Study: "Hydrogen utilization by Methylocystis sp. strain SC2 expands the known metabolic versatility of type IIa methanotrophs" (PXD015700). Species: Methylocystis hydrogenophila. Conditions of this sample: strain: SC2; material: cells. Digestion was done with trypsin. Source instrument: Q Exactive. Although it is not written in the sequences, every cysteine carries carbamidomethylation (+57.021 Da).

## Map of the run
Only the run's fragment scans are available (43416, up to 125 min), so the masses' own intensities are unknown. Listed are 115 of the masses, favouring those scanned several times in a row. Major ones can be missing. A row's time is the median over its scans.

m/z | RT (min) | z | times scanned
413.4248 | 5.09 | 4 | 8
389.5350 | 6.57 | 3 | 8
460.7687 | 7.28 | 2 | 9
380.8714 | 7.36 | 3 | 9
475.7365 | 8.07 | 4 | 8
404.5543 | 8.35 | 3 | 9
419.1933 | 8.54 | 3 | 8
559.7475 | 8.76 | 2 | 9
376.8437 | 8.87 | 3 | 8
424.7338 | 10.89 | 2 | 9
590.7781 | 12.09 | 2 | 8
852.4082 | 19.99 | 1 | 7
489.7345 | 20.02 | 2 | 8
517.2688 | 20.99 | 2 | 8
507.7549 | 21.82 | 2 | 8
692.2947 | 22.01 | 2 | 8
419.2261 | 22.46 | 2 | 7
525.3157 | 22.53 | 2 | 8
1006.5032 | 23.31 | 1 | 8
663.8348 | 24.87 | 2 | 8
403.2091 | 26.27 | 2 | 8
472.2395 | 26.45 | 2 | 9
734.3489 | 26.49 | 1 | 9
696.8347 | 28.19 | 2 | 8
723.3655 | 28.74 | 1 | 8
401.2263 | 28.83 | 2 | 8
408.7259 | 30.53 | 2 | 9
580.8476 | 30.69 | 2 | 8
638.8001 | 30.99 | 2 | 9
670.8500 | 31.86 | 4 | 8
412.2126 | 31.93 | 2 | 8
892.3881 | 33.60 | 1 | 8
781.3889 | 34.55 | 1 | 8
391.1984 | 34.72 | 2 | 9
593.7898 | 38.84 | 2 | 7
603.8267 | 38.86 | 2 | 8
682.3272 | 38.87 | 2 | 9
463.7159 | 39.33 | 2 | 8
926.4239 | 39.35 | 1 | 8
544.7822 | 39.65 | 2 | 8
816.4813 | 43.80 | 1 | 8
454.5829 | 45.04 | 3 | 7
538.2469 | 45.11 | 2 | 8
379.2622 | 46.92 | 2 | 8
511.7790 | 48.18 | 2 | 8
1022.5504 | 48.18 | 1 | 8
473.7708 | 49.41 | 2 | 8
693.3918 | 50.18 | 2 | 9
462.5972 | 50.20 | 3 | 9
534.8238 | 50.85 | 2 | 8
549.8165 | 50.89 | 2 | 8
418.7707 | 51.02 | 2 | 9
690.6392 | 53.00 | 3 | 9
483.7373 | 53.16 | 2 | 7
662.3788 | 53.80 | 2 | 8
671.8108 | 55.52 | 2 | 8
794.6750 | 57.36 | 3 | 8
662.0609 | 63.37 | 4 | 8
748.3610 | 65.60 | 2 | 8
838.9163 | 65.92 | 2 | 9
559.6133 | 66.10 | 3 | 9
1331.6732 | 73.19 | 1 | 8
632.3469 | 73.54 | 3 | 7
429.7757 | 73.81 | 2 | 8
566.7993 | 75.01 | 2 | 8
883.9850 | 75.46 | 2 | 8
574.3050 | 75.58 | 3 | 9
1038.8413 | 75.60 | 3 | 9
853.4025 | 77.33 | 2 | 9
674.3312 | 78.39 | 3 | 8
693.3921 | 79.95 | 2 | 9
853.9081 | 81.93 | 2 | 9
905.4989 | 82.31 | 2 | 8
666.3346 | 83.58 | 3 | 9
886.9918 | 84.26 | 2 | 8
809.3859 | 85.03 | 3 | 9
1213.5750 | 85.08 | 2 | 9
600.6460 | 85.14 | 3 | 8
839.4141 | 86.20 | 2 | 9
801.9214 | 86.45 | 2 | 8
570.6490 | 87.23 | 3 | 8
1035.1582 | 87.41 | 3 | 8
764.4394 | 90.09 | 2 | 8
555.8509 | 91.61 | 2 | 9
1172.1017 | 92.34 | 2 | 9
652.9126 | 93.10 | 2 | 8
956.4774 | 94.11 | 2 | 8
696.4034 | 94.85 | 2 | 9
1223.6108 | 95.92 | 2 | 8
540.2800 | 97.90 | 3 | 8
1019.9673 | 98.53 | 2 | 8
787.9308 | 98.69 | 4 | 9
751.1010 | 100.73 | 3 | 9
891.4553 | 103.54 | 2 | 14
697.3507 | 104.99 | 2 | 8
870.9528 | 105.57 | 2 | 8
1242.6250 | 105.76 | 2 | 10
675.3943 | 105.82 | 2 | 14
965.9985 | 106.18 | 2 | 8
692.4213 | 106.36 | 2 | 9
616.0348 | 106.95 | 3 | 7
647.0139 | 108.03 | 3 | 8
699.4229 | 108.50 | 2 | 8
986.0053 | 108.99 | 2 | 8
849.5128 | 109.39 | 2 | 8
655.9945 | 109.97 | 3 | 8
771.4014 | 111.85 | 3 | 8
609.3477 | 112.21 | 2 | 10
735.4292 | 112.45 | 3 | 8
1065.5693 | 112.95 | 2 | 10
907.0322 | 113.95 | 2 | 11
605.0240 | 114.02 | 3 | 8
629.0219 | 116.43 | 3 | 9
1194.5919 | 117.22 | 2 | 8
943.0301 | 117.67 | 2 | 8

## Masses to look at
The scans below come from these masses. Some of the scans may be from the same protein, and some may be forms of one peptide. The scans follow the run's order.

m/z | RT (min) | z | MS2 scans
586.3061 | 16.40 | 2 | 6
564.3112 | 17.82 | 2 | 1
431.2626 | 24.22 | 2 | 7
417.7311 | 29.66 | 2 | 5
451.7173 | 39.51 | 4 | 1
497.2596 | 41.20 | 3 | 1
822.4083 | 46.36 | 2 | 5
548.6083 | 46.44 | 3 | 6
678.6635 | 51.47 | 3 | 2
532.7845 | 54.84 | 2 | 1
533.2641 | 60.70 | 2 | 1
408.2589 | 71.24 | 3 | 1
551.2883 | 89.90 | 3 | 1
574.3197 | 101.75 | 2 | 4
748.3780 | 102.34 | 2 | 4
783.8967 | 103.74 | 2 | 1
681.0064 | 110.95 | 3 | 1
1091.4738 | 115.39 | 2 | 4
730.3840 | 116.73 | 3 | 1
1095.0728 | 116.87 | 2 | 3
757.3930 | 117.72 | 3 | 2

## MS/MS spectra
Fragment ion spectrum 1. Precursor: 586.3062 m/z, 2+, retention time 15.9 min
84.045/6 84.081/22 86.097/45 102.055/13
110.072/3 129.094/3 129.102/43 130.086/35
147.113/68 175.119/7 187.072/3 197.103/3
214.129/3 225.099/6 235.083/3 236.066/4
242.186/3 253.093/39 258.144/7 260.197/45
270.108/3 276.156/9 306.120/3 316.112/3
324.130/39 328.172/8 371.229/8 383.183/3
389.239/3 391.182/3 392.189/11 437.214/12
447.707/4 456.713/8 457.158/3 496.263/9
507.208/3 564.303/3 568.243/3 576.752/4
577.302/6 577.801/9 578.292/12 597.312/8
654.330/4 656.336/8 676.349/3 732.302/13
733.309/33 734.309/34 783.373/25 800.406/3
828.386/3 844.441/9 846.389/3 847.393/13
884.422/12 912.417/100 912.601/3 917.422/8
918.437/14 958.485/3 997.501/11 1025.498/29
Peak annotations: y1 147.113 | y2 260.197 | y3 389.239 | y6 676.349 | y8 844.441 | y9 958.485 | b2 214.129 | b3 328.172 | b5 496.263 | b6 597.312 | b7 654.330 | b8 783.373 | b8^2 392.189 | b9 912.417 | b9^2 456.713 | b10 1025.498 | y1-H2O 129.102 | y1-NH3 130.086 | y2-H2O 242.186 | y3-H2O 371.229 | b2-NH3 197.103 | b8-H2O^2 383.183 | b9-H2O^2 447.707 | a9 884.422 | a10 997.501 | prec-H2O^2 577.302 | int GE 187.072 | int GEE 316.112 | Imm-E-H2O 84.045 | Imm-K-NH3 84.081 | Imm-L/I 86.097 | Imm-E 102.055
Proposed peptide: GRNPATGEEIK - 0.99
Likely interfering peptide: DHAIPEDDEK, charge 2, m/z 584.76; its peaks: b2 253.093 | y2 276.156 | b3 324.130 | y3 391.182 | b4 437.214 | y6 732.302

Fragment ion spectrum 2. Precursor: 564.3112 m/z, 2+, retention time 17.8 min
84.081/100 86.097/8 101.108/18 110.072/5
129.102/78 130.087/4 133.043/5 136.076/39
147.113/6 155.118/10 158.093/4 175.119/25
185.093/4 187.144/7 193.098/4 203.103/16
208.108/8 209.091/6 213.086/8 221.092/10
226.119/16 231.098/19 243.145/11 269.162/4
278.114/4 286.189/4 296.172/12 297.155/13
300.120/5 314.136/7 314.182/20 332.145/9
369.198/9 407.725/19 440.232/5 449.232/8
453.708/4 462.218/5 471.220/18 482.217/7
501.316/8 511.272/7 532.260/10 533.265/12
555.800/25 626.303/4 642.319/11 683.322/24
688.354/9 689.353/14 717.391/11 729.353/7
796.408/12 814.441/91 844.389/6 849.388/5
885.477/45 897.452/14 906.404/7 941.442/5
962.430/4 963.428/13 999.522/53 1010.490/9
Peak annotations: none
Proposed peptide: unidentified

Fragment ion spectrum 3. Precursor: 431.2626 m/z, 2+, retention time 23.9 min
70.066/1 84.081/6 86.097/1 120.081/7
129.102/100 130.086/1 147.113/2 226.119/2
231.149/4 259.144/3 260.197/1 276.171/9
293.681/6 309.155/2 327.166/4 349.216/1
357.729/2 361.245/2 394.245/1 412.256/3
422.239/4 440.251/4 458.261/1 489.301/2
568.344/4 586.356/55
Peak annotations: y1 147.113 | y2 260.197 | y3 361.245 | y5 489.301 | y6 586.356 | y6^2 293.681 | y7^2 357.729 | b2 276.171 | y1-H2O 129.102 | y1-NH3 130.086 | y6-H2O 568.344 | y7-NH3^2 349.216 | b2-NH3 259.144 | int PGA 226.119 | int PGAT 327.166 | int PGATL 440.251 | Imm-P 70.066 | Imm-K-NH3 84.081 | Imm-L/I 86.097 | Imm-F 120.081
Proposed peptide: FKPGATLK - 0.99

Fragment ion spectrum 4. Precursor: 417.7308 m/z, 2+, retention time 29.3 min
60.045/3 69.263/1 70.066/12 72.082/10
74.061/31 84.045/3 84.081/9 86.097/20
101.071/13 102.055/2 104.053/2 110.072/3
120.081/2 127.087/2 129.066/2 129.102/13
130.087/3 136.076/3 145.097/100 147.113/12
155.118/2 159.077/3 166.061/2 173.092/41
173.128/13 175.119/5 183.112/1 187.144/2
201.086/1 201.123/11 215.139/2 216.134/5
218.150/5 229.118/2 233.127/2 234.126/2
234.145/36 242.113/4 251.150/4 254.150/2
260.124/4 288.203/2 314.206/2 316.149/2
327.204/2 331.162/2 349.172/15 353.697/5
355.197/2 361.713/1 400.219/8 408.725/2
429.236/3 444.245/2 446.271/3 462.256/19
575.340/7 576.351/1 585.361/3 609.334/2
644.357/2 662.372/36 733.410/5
Peak annotations: y1 147.113 | y2 234.145 | y3 349.172 | y4 462.256 | y5 575.340 | y6 662.372 | y7 733.410 | b2 173.092 | b3 260.124 | y1-H2O 129.102 | y1-NH3 130.087 | y2-H2O 216.134 | y3-H2O 331.162 | y4-H2O 444.245 | y6-H2O 644.357 | b3-H2O 242.113 | b4-H2O 355.197 | a1 74.061 | a2 145.097 | prec-H2O^2 408.725 | int AS 159.077 | int SI-CO 173.128 | int SI-H2O 183.112 | int SI 201.123 | int LD 229.118 | int SIL 314.206 | int LDS 316.149 | int SILD 429.236 | Imm-S 60.045 | Imm-K-NH3 84.081 | Imm-L/I 86.097
Proposed peptide: TASILDSK - 0.99

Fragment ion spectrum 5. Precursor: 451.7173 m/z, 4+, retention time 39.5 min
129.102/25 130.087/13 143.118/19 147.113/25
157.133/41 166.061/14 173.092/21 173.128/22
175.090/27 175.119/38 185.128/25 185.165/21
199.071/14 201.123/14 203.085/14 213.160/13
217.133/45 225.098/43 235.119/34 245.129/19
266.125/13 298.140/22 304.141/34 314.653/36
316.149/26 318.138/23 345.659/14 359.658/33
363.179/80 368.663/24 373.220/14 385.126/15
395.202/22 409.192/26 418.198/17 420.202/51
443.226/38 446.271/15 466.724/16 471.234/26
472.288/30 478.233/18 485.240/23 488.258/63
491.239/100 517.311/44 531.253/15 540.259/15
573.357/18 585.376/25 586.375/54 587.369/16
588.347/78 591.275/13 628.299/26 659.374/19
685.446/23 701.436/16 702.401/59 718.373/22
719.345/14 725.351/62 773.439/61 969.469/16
Peak annotations: y1 175.119 | y3 363.179 | y4 420.202 | y5 491.239 | y6 628.299 | y6^2 314.653 | y7 725.351 | y9 969.469 | y9^2 485.240 | b2 225.098 | b3 385.126 | b5^2 318.138 | b6^2 368.663 | b7^2 418.198 | b8^2 466.724 | b9^2 540.259 | b6-H2O^2 359.658 | b7-H2O^2 409.192 | b9-H2O^2 531.253 | int HAG 266.125
Proposed peptide: SHCIHTVPFPHAGMGR - 0.99
Likely interfering peptide: SDIAASLAR, charge 2, m/z 452.25; its peaks: b3 316.149 | y4 446.271 | y5 517.311 | y6 588.347

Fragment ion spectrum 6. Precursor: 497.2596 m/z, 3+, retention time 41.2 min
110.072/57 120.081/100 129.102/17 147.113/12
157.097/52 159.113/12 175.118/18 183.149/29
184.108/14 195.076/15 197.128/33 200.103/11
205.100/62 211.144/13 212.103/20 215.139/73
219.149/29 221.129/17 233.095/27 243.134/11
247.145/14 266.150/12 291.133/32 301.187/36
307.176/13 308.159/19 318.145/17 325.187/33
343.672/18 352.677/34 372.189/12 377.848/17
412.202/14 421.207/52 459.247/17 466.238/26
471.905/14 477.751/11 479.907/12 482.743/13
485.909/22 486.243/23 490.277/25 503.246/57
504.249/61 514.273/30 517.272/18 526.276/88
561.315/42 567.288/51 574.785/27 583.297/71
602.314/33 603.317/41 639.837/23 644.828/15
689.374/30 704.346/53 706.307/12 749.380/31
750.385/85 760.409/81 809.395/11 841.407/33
Peak annotations: y1 175.118 | y4 466.238 | y5 567.288 | y6 704.346 | y6^2 352.677 | y7 841.407 | y7^2 421.207 | y8^2 477.751 | y9^2 526.276 | y10^2 583.297 | y11^2 639.837 | y12^3 459.247 | b2 212.103 | b3 325.187 | y6-H2O^2 343.672 | y7-H2O^2 412.202 | y9-H2O^2 517.272 | y10-NH3^2 574.785 | b2-NH3 195.076 | b3-H2O 307.176 | b3-NH3 308.159 | a2 184.108 | int PL-CO 183.149 | int PL 211.144 | Imm-H 110.072 | Imm-F 120.081
Proposed peptide: NPLNPLHHTSFGR - 0.99

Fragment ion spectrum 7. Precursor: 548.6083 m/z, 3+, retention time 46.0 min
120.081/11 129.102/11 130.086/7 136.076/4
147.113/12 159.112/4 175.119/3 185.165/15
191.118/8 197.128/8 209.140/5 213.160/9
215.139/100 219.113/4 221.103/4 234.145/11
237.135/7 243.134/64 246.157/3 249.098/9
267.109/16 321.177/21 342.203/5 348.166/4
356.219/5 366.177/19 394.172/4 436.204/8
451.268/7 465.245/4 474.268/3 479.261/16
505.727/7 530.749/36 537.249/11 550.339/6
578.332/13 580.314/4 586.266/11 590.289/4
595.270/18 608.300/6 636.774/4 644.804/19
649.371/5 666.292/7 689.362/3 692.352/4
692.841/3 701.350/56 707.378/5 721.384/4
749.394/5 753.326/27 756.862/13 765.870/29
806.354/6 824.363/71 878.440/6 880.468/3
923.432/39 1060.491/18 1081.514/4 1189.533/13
Peak annotations: y1 147.113 | y2 234.145 | y3 321.177 | y4 436.204 | y5 537.249 | y6 666.292 | y7 753.326 | y8 824.363 | y9 923.432 | y10 1060.491 | y10^2 530.749 | y11 1189.533 | y11^2 595.270 | y12^2 644.804 | y13^2 701.350 | y14^2 765.870 | b2 243.134 | b3 356.219 | b6 721.384 | y1-H2O 129.102 | y1-NH3 130.086 | y8-H2O 806.354 | y11-H2O^2 586.266 | y14-H2O^2 756.862 | a2 215.139 | int LV-CO 185.165 | int HV-CO 209.140 | int LV 213.160 | int HV 237.135 | int EH-H2O 249.098 | int EH 267.109 | int ELV 342.203 | int VEH-H2O 348.166 | int VEH 366.177 | int VEHV 465.245 | int LVEH 479.261
Proposed peptide: LELVEHVASETDSSK - 0.99

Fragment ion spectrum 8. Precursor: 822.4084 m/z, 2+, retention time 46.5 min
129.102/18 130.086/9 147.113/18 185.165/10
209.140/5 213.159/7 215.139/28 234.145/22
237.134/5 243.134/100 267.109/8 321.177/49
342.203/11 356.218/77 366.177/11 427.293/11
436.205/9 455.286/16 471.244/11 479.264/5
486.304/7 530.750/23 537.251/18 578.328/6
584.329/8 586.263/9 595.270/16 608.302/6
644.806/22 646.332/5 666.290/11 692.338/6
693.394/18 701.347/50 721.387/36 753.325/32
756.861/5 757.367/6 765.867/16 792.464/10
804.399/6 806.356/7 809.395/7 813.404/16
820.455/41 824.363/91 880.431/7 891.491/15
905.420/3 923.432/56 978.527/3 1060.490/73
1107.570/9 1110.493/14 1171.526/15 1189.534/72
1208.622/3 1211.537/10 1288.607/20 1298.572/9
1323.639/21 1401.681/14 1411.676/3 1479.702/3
Same neutral mass as scan 7, in a different charge state. Shared peaks include that scan's y9, y10, y10^2, y11, y11^2, y12^2, y13^2 and y14^2.
Peak annotations: y1 147.113 | y2 234.145 | y3 321.177 | y4 436.205 | y5 537.251 | y6 666.290 | y7 753.325 | y8 824.363 | y9 923.432 | y10 1060.490 | y10^2 530.750 | y11 1189.534 | y11^2 595.270 | y12 1288.607 | y12^2 644.806 | y13 1401.681 | y13^2 701.347 | y14^2 765.867 | b2 243.134 | b3 356.218 | b4 455.286 | b5 584.329 | b6 721.387 | b7 820.455 | b8 891.491 | b9 978.527 | b10 1107.570 | b11 1208.622 | b12 1323.639 | y1-H2O 129.102 | y1-NH3 130.086 | y8-H2O 806.356 | y9-H2O 905.420 | y11-H2O 1171.526 | y11-H2O^2 586.263 | y13-H2O^2 692.338 | y14-H2O^2 756.861 | b14-H2O 1479.702 | a2 215.139 | a4 427.293 | a6 693.394 | a7 792.464 | prec-H2O^2 813.404 | int LV-CO 185.165 | int HV-CO 209.140 | int LV 213.159 | int HV 237.134 | int EH 267.109 | int ELV 342.203 | int VEH 366.177 | int ELVE 471.244 | int LVEH 479.264 | y14-H2O^2 isotope 757.367
Proposed peptide: LELVEHVASETDSSK - 0.99

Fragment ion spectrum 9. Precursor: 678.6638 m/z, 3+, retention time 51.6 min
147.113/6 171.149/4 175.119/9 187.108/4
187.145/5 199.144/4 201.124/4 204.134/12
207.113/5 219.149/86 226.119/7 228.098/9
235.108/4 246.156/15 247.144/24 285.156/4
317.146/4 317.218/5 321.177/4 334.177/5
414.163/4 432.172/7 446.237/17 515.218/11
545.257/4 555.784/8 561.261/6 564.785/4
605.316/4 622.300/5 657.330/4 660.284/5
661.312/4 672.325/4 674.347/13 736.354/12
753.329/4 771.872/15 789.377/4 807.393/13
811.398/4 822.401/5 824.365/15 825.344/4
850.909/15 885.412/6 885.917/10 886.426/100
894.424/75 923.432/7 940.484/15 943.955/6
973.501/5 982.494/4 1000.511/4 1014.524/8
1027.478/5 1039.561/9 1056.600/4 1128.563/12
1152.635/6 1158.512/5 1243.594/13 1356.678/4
Peak annotations: y1 147.113 | y3 321.177 | y7 753.329 | y8 824.365 | y9 923.432 | y15^2 822.401 | b8 973.501 | b9^2 555.784 | b10^2 605.316 | b17^2 943.955 | prec-H2O^3 672.325
Proposed peptide: M[Oxidation]NKLELVEHVASETDSSK as its M+1 isotope - 0.60

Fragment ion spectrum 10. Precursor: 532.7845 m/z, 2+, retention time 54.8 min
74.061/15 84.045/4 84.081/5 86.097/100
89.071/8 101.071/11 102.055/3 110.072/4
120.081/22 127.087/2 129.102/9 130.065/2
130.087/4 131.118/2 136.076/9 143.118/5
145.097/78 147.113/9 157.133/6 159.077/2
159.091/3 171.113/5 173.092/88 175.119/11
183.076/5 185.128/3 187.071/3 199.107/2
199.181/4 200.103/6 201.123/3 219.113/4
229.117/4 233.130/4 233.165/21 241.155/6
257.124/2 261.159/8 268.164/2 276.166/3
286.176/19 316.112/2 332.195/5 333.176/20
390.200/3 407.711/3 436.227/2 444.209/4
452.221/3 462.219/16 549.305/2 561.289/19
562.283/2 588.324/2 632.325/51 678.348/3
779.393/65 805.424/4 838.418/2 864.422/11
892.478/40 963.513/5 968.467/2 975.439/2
Peak annotations: y1 147.113 | y3 333.176 | y4 462.219 | y5 561.289 | y6 632.325 | y7 779.393 | y7^2 390.200 | y8 892.478 | y9 963.513 | b2 173.092 | b3 286.176 | y1-H2O 129.102 | y1-NH3 130.087 | y4-H2O 444.209 | b3-H2O 268.164 | a1 74.061 | a2 145.097 | int AV-CO 143.118 | int AL-CO 157.133 | int EG-CO 159.077 | int AV 171.113 | int AL 185.128 | int EG 187.071 | int VE-CO 201.123 | int FA 219.113 | int VE 229.117 | int LF-CO 233.165 | int LF 261.159 | int EGE 316.112 | int ALF 332.195 | Imm-E-H2O 84.045 | Imm-K-NH3 84.081 | Imm-L/I 86.097 | Imm-E 102.055 | Imm-F 120.081
Proposed peptide: TALFAVEGEK - 0.99

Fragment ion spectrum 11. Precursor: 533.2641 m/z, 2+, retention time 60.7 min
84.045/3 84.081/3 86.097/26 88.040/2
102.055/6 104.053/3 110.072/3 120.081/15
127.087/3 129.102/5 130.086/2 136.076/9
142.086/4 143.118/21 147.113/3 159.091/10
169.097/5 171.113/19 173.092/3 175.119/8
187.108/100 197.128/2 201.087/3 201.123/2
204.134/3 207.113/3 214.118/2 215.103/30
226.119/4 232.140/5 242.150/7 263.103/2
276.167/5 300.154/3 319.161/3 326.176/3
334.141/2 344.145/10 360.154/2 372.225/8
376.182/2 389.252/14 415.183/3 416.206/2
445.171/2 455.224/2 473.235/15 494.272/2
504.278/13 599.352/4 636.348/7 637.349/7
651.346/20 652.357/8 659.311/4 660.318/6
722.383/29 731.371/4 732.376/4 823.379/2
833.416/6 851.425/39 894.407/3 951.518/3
Peak annotations: y1 175.119 | y2 276.167 | y3 389.252 | y4 504.278 | y5 651.346 | y5^2 326.176 | y6 722.383 | y7 851.425 | b2 215.103 | b3 344.145 | b4 415.183 | y3-NH3 372.225 | y7-H2O 833.416 | a1 88.040 | a2 187.108 | int EA-CO 173.092 | int EA 201.087 | int FD 263.103 | int VEA 300.154 | int AFD 334.141 | Imm-E-H2O 84.045 | Imm-L/I 86.097 | Imm-E 102.055 | Imm-F 120.081
Proposed peptide: DVEAFDLTR - 0.99
Likely interfering peptide: GLAYWPGDGK, charge 2, m/z 532.26; its peaks: y1 147.113 | b2 171.113 | y2 204.134 | b3 242.150 | y3 319.161 | y4 376.182 | y5 473.235 | y6 659.311

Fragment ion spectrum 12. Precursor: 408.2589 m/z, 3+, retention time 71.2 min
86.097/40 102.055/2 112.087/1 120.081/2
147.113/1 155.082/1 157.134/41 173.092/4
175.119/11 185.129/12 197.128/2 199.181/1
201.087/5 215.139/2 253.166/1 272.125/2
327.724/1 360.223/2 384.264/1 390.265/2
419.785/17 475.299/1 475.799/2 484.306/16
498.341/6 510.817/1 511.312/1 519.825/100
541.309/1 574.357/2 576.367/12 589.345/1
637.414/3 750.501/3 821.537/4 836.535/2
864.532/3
Peak annotations: y1 175.119 | y4 498.341 | y5^2 327.724 | y6^2 384.264 | y7^2 419.785 | y8^2 484.306 | y9^2 519.825 | y10^2 576.367 | b2 185.129 | y5-NH3 637.414 | y6-NH3 750.501 | y7-NH3 821.537 | y8-H2O^2 475.299 | y9-H2O^2 510.817 | y9-NH3^2 511.312 | a2 157.134 | int AE-CO 173.092 | int AE 201.087 | int AEA 272.125 | Imm-L/I 86.097 | Imm-E 102.055 | Imm-R-NH3 112.087 | y8-H2O^2 isotope 475.799
Proposed peptide: ALAEALRPLLR - 0.99

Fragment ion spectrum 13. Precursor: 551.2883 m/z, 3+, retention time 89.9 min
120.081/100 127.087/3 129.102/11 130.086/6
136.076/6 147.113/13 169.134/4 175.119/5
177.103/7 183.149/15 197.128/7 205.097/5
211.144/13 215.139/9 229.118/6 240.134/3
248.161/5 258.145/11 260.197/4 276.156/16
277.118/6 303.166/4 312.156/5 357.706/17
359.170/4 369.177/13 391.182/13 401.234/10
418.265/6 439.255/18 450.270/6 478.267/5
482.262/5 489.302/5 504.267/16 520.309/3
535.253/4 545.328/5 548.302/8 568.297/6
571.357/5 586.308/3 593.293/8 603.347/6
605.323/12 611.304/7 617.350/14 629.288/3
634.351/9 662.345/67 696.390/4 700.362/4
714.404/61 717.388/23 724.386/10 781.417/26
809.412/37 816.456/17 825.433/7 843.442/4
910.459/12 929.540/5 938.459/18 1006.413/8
Peak annotations: y1 147.113 | y2 276.156 | y3 391.182 | y4 504.267 | y5 617.350 | y6 714.404 | y6^2 357.706 | y7 843.442 | b3 401.234 | b4 548.302 | b5 605.323 | b5^2 303.166 | b6 662.345 | b7 809.412 | b8 938.459 | y1-H2O 129.102 | y1-NH3 130.086 | y2-H2O 258.145 | y6-H2O 696.390 | y7-H2O 825.433 | a4 520.309 | a6 634.351 | a7 781.417 | a8 910.459 | int FG-CO 177.103 | int PL-CO 183.149 | int FG 205.097 | int PL 211.144 | int LD 229.118 | int FE 277.118 | int PLLD 439.255 | int PLLDE 568.297 | Imm-F 120.081
Proposed peptide: RMIFGGFEPLLDEK - 0.99
Likely interfering peptide: EIGPVDILVNNAGITK, charge 3, m/z 551.64; its peaks: y2 248.161 | y4 418.265 | y5 489.302 | y6 603.347 | b6 611.304 | y7 717.388 | b7 724.386 | y8 816.456 | y9 929.540

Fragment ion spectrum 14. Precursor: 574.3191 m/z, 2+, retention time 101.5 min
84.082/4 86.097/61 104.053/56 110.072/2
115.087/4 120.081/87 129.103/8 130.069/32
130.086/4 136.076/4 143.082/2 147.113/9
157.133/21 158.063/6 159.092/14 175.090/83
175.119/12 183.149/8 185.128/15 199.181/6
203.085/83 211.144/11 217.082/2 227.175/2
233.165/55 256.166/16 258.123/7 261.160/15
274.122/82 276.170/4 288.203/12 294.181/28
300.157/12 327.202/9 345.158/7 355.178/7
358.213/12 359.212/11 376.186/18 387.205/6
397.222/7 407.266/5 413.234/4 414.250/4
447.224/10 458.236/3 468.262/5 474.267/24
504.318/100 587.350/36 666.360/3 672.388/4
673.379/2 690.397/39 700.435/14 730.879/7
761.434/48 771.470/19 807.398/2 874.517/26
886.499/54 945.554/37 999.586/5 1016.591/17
Peak annotations: y1 147.113 | y2 294.181 | y3 407.266 | y4 504.318 | y5 690.397 | y6 761.434 | y7 874.517 | y8 945.554 | y9 1016.591 | b2 203.085 | b3 274.122 | b4 387.205 | y1-H2O 129.103 | y1-NH3 130.086 | y2-H2O 276.170 | a2 175.090 | a4 359.212 | int AA-CO 115.087 | int AA 143.082 | int AL-CO 157.133 | int PI-CO 183.149 | int AL 185.128 | int PI 211.144 | int IF-CO 233.165 | int AAL 256.166 | int AW 258.123 | int IF 261.160 | int AALA 327.202 | int AWP 355.178 | int PIF 358.213 | int WPI 397.222 | int LAWP 468.262 | Imm-K-NH3 84.082 | Imm-L/I 86.097 | Imm-M 104.053 | Imm-F 120.081 | Imm-W 159.092
Proposed peptide: MAALAWPIFK - 0.99

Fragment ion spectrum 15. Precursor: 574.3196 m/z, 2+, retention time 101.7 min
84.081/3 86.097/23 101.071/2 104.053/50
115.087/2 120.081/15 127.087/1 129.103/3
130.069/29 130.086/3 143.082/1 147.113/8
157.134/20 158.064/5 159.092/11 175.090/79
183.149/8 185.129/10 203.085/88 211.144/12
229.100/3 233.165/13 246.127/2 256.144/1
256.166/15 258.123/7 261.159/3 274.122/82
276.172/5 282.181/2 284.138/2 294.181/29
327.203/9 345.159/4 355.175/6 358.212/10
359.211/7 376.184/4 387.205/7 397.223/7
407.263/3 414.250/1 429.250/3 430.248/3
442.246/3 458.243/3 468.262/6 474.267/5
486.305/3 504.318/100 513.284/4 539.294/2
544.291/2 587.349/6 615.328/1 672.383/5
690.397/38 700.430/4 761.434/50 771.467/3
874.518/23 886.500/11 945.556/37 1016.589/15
The same precursor as scan 14 and at about the same time. Recurring here: scan 14's y2, y3, y4, y5, y6, y7, y8 and y9.
Peak annotations: y1 147.113 | y2 294.181 | y3 407.263 | y4 504.318 | y5 690.397 | y6 761.434 | y7 874.518 | y8 945.556 | y9 1016.589 | b2 203.085 | b3 274.122 | b4 387.205 | b5 458.243 | y1-H2O 129.103 | y1-NH3 130.086 | y2-H2O 276.172 | y4-H2O 486.305 | y7-NH3^2 429.250 | a2 175.090 | a3 246.127 | a4 359.211 | a5 430.248 | int AA-CO 115.087 | int AA 143.082 | int AL-CO 157.134 | int PI-CO 183.149 | int AL 185.129 | int PI 211.144 | int IF-CO 233.165 | int WP-CO 256.144 | int AAL 256.166 | int AW 258.123 | int IF 261.159 | int WP 284.138 | int AALA 327.203 | int AWP 355.175 | int PIF 358.212 | int WPI 397.223 | int ALAW 442.246 | int LAWP 468.262 | int WPIF 544.291 | Imm-K-NH3 84.081 | Imm-L/I 86.097 | Imm-M 104.053 | Imm-F 120.081 | Imm-W 159.092
Proposed peptide: MAALAWPIFK - 0.99

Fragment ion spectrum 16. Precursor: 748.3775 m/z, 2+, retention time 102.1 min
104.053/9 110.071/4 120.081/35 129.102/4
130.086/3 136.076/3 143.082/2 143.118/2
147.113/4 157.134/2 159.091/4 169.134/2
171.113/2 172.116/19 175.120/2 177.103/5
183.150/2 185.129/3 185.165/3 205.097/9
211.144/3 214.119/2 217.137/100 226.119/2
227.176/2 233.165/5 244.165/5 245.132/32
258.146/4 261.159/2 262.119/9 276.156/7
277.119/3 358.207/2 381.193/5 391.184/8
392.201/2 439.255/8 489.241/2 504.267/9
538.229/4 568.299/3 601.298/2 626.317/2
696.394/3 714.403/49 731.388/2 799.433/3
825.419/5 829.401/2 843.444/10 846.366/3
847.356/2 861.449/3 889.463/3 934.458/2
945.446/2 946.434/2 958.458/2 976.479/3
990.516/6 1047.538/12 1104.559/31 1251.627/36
Compared with scan 13, the neutral mass is about 156.10 Da lighter. Shared peaks include that scan's y1, y2, y3, y4, y6 and y7. Moved by the same mass: that scan's b3 to 245.132 (b2 here), b4 to 392.201 (b3 here).
Peak annotations: y1 147.113 | y2 276.156 | y3 391.184 | y4 504.267 | y6 714.403 | y7 843.444 | y8 990.516 | y9 1047.538 | y10 1104.559 | y11 1251.627 | y11^2 626.317 | b2 245.132 | b3 392.201 | y1-H2O 129.102 | y1-NH3 130.086 | y2-H2O 258.146 | y6-H2O 696.394 | a2 217.137 | int FG-CO 177.103 | int PL-CO 183.150 | int FG 205.097 | int PL 211.144 | int LL 227.176 | int IF-CO 233.165 | int IF 261.159 | int FGG 262.119 | int FE 277.119 | int PLLD 439.255 | int PLLDE 568.299 | Imm-M 104.053 | Imm-F 120.081
Proposed peptide: MIFGGFEPLLDEK - 0.99

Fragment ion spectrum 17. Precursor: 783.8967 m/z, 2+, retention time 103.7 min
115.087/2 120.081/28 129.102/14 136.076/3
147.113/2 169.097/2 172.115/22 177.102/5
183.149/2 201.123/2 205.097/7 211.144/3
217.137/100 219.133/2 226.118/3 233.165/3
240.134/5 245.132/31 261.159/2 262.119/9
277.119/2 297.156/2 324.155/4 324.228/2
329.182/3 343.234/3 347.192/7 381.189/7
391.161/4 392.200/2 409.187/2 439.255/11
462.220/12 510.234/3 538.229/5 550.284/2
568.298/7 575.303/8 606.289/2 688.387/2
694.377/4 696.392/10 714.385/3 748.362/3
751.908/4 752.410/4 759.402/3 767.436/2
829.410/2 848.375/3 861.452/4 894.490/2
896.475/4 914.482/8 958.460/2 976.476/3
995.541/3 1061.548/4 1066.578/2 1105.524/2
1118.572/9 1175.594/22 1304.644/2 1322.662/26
Relative to scan 16, the neutral mass is about 71.04 Da heavier. Recurring here: scan 16's b2 and b3. Moved by the same mass: scan 16's y2 to 347.192 (y3 here), y3 to 462.220 (y4 here), y4 to 575.303 (y5 here), y7 to 914.482 (y8 here), y8 to 1061.548 (y9 here).
Peak annotations: y3 347.192 | y4 462.220 | y5 575.303 | y6 688.387 | y8 914.482 | y9 1061.548 | y10 1118.572 | y11 1175.594 | y12 1322.662 | b2 245.132 | b3 392.200 | y2-NH3 201.123 | y3-H2O 329.182 | y7-H2O 767.436 | y8-H2O 896.475 | y12-H2O 1304.644 | a2 217.137 | int FG-CO 177.102 | int PL-CO 183.149 | int FG 205.097 | int PL 211.144 | int IF-CO 233.165 | int IF 261.159 | int FGG 262.119 | int FE 277.119 | int PLL 324.228 | int GGFE 391.161 | int FGGF 409.187 | int PLLD 439.255 | int PLLDE 568.298 | int PLLDEK 696.392 | Imm-F 120.081
Proposed peptide: MIFGGFEPLLDEKA - 0.99

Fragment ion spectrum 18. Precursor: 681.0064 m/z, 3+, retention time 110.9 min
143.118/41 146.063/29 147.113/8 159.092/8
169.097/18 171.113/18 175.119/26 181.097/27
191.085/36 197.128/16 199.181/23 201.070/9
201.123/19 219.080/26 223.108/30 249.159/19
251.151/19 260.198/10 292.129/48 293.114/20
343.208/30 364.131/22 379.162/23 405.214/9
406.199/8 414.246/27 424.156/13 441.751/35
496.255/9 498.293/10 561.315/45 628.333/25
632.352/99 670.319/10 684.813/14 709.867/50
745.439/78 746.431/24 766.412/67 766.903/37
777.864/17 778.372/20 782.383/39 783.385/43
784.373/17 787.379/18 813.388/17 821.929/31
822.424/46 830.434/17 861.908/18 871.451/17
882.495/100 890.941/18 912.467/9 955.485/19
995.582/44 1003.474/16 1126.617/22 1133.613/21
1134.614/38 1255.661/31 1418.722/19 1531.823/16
Peak annotations: y1 175.119 | y3 343.208 | y4 414.246 | y5 561.315 | y6 632.352 | y7 745.439 | y8 882.495 | y8^2 441.751 | y9 995.582 | y9^2 498.293 | y10 1126.617 | y11 1255.661 | y11^2 628.333 | y12 1418.722 | y12^2 709.867 | y13 1531.823 | y13^2 766.412 | y14^2 830.434 | y16^2 955.485 | b2 219.080 | y14-NH3^2 821.929 | b2-H2O 201.070 | b3-H2O 364.131 | a2 191.085 | int AP 169.097 | int LH 251.151 | int YQ 292.129 | int YE 293.114 | int SYQ 379.162 | int YQL 405.214 | int LYE 406.199 | int YEM 424.156 | y14-NH3^2 isotope 822.424
Proposed peptide: MSYQLYEMLHLAFAPAR - 0.99

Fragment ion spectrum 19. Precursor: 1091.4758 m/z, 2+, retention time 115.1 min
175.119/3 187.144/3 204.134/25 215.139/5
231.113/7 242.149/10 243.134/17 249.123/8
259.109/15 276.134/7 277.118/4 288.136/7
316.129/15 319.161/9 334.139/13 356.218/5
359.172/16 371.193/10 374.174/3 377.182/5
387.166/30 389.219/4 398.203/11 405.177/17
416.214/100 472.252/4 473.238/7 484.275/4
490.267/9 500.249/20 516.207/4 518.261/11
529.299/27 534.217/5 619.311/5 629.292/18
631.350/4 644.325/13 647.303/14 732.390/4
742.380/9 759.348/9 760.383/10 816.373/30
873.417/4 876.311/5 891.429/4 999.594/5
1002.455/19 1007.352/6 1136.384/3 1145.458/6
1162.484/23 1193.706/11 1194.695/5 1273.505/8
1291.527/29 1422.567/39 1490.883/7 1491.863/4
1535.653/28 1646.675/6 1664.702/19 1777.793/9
Peak annotations: y2 204.134 | y3 319.161 | y4 416.214 | y5 529.299 | y6 644.325 | y7 759.348 | y8 816.373 | y9 1002.455 | y10 1162.484 | y11 1291.527 | y12 1422.567 | y13 1535.653 | y14 1664.702 | y15 1777.793 | b2 277.118 | b3 334.139 | b4 405.177 | b5 518.261 | b6 647.303 | b7 760.383 | b8 891.429 | y4-H2O 398.203 | y10-NH3 1145.458 | y11-H2O 1273.505 | y14-H2O 1646.675 | b2-H2O 259.109 | b3-H2O 316.129 | b4-H2O 387.166 | b5-H2O 500.249 | b6-H2O 629.292 | b7-H2O 742.380 | b8-H2O 873.417 | a2 249.123 | a4 377.182 | a5 490.267 | a6 619.311 | a7 732.390 | int LE-CO 215.139 | int GAL 242.149 | int LE 243.134 | int FGA 276.134 | int LEL 356.218 | int GALE 371.193 | int ELM 374.174 | int FGAL 389.219
Proposed peptide: EFGALELMECWGDDLPDGK - 0.99

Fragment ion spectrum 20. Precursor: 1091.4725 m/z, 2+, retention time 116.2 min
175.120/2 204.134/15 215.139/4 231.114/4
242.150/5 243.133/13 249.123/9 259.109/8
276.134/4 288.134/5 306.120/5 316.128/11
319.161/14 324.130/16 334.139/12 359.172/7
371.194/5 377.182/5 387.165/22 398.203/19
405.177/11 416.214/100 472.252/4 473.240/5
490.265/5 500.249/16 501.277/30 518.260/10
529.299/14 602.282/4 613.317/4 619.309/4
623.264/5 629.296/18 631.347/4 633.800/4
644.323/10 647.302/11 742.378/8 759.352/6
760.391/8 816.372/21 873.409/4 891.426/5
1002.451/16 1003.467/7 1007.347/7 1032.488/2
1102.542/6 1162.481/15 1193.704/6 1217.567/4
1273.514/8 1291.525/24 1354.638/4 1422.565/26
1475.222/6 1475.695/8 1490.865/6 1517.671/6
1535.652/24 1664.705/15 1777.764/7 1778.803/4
Same precursor as scan 19. Recurring here: scan 19's y8, y9, y10, y11, y12, y13, y14 and y15.
Peak annotations: y2 204.134 | y3 319.161 | y4 416.214 | y5 529.299 | y6 644.323 | y7 759.352 | y8 816.372 | y9 1002.451 | y10 1162.481 | y11 1291.525 | y12 1422.565 | y13 1535.652 | y14 1664.705 | y15 1777.764 | b3 334.139 | b4 405.177 | b5 518.260 | b6 647.302 | b7 760.391 | b8 891.426 | y4-H2O 398.203 | y11-H2O 1273.514 | b2-H2O 259.109 | b3-H2O 316.128 | b4-H2O 387.165 | b5-H2O 500.249 | b6-H2O 629.296 | b7-H2O 742.378 | b8-H2O 873.409 | a2 249.123 | a4 377.182 | a5 490.265 | a6 619.309 | int LE-CO 215.139 | int GAL 242.150 | int LE 243.133 | int FGA 276.134 | int GALE 371.194
Proposed peptide: EFGALELMECWGDDLPDGK - 0.99
Likely interfering peptide: DAHPMAVMVASVGALSAFYHDSTNIADPTQR, charge 3, m/z 1091.52; its peaks: y1 175.120 | b3 324.130 | y4 501.277 | b6 623.264 | y10 1102.542 | y11 1217.567 | y12 1354.638

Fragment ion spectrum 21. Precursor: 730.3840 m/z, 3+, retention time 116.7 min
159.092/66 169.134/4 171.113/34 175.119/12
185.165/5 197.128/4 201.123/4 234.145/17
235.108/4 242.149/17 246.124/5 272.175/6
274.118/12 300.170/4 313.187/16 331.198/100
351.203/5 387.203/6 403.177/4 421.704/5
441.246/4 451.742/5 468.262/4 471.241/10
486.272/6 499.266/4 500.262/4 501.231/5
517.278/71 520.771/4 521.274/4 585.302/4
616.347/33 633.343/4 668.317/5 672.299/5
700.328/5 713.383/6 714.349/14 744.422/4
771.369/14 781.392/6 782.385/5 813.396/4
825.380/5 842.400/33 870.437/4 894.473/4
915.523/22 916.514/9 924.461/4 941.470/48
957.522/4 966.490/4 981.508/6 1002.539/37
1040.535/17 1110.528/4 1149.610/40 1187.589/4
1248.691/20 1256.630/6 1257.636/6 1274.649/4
Peak annotations: y2 234.145 | y3 331.198 | y4 517.278 | y5 616.347 | y8 1002.539 | y9 1149.610 | y10 1248.691 | b2 171.113 | b3 242.149 | b4 313.187 | b5 441.246 | b7 585.302 | b8 714.349 | b9 842.400 | b10 941.470 | b11 1040.535 | b13 1274.649 | y4-H2O 499.266 | b9-NH3 825.380 | b13-H2O 1256.630 | int FS 235.108 | int SW-CO 246.124 | int WI-CO 272.175 | int SW 274.118 | int WI 300.170 | int SWI 387.203 | int SWIV 486.272 | Imm-W 159.092 | b13-H2O isotope 1257.636
Proposed peptide: AVAAQSGEQVVFSWIVWPSK - 0.99

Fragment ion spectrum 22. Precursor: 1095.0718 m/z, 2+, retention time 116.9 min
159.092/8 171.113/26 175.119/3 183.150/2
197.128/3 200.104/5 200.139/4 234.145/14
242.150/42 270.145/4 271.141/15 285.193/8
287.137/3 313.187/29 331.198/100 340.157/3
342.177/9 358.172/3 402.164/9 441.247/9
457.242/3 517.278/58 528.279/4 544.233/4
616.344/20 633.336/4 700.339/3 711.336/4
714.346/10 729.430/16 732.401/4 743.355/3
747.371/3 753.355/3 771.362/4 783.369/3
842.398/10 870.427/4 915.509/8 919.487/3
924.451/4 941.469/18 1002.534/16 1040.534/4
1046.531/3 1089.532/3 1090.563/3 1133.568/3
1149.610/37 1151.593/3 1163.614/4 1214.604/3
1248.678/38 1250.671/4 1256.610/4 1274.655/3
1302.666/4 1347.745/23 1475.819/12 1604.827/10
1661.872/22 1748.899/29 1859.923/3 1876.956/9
Same neutral mass as scan 21, at another charge and at about the same time. The peaks in common include that scan's b11, y2, y3, y4, y5, y8, y9 and y10.
Peak annotations: y2 234.145 | y3 331.198 | y4 517.278 | y5 616.344 | y6 729.430 | y7 915.509 | y8 1002.534 | y9 1149.610 | y10 1248.678 | y11 1347.745 | y14 1661.872 | y15 1748.899 | y16 1876.956 | b2 171.113 | b3 242.150 | b4 313.187 | b5 441.247 | b6 528.279 | b8 714.346 | b9 842.398 | b10 941.469 | b11 1040.534 | y16-NH3 1859.923 | b10-NH3 924.451 | a4 285.193 | int AQ 200.104 | int AAQ 271.141 | int AQS 287.137 | int AAQS 358.172 | int QSGE 402.164 | Imm-W 159.092
Proposed peptide: AVAAQSGEQVVFSWIVWPSK - 0.99

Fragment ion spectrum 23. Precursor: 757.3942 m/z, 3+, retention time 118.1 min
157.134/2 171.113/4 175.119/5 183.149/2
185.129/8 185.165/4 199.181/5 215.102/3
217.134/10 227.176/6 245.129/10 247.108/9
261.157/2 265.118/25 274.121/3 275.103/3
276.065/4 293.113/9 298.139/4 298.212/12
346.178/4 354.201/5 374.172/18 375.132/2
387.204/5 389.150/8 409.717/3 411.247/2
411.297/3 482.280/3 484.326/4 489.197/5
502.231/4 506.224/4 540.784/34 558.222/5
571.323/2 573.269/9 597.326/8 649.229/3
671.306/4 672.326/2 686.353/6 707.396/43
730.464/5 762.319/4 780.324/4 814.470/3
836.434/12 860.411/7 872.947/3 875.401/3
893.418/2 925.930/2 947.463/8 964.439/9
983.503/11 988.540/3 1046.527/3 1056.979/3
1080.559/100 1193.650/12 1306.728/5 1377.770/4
Peak annotations: none
Proposed peptide: no reliable match

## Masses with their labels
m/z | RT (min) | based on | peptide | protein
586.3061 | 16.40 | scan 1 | GRNPATGEEIK | HU family DNA-binding protein (A0A3G8M744)
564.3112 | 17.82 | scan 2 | unknown | -
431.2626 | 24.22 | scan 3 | FKPGATLK | HU family DNA-binding protein (A0A3G8M744)
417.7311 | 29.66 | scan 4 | TASILDSK | Uncharacterized protein (A0A3G8M5W6)
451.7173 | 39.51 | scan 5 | SHCIHTVPFPHAGMGR | phaZ
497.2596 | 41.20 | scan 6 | NPLNPLHHTSFGR | phaZ
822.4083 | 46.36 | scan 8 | LELVEHVASETDSSK | HU family DNA-binding protein (A0A3G8M744)
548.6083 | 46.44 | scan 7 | LELVEHVASETDSSK | HU family DNA-binding protein (A0A3G8M744)
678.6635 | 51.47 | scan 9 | M[Oxidation]NKLELVEHVASETDSSK as its M+1 isotope (uncertain) | HU family DNA-binding protein (A0A3G8M744), if the peptide is right
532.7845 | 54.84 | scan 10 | TALFAVEGEK | phaZ
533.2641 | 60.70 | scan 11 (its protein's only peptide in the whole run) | DVEAFDLTR | Creatininase family protein (A0ABX6EHN9) (rests on one peptide)
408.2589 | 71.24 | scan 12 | ALAEALRPLLR | lpxB
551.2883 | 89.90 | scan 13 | RMIFGGFEPLLDEK | DUF1428 domain-containing protein (A0ABX6EET3)
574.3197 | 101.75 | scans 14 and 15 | MAALAWPIFK | DUF1428 domain-containing protein (A0ABX6EET3)
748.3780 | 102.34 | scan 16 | MIFGGFEPLLDEK | DUF1428 domain-containing protein (A0ABX6EET3)
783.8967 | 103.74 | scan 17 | MIFGGFEPLLDEKA | DUF1428 domain-containing protein (A0ABX6EET3)
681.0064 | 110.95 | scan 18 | MSYQLYEMLHLAFAPAR | phaZ
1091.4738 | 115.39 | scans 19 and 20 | EFGALELMECWGDDLPDGK | DUF1428 domain-containing protein (A0ABX6EET3)
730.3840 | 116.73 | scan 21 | AVAAQSGEQVVFSWIVWPSK | DUF1428 domain-containing protein (A0ABX6EET3)
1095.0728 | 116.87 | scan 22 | AVAAQSGEQVVFSWIVWPSK | DUF1428 domain-containing protein (A0ABX6EET3)
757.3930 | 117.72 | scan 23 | unknown | -

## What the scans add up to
- Scans 1, 3, 7 and 8: 3 peptides of HU family DNA-binding protein (EHO51_09865, A0A3G8M744, Methylocystis rosea). These scans cover residues 4-18, 60-70 and 79-86 of its 93 residues. Scan 9 may belong here too.
- Scans 5, 6, 10 and 18: 4 peptides of Polyhydroxyalkanoate depolymerase (phaZ, A0A3G8M1A5, Methylocystis rosea). These scans cover residues 4-20, 32-44, 240-255 and 348-357 of its 433 residues.
- Scans 13, 14, 15, 16, 17, 19, 20, 21 and 22: 6 peptides of DUF1428 domain-containing protein (F7D13_04430, A0ABX6EET3, Methylocystis rosea). These scans cover residues 22-50, 57-76 and 104-118 of its 118 residues.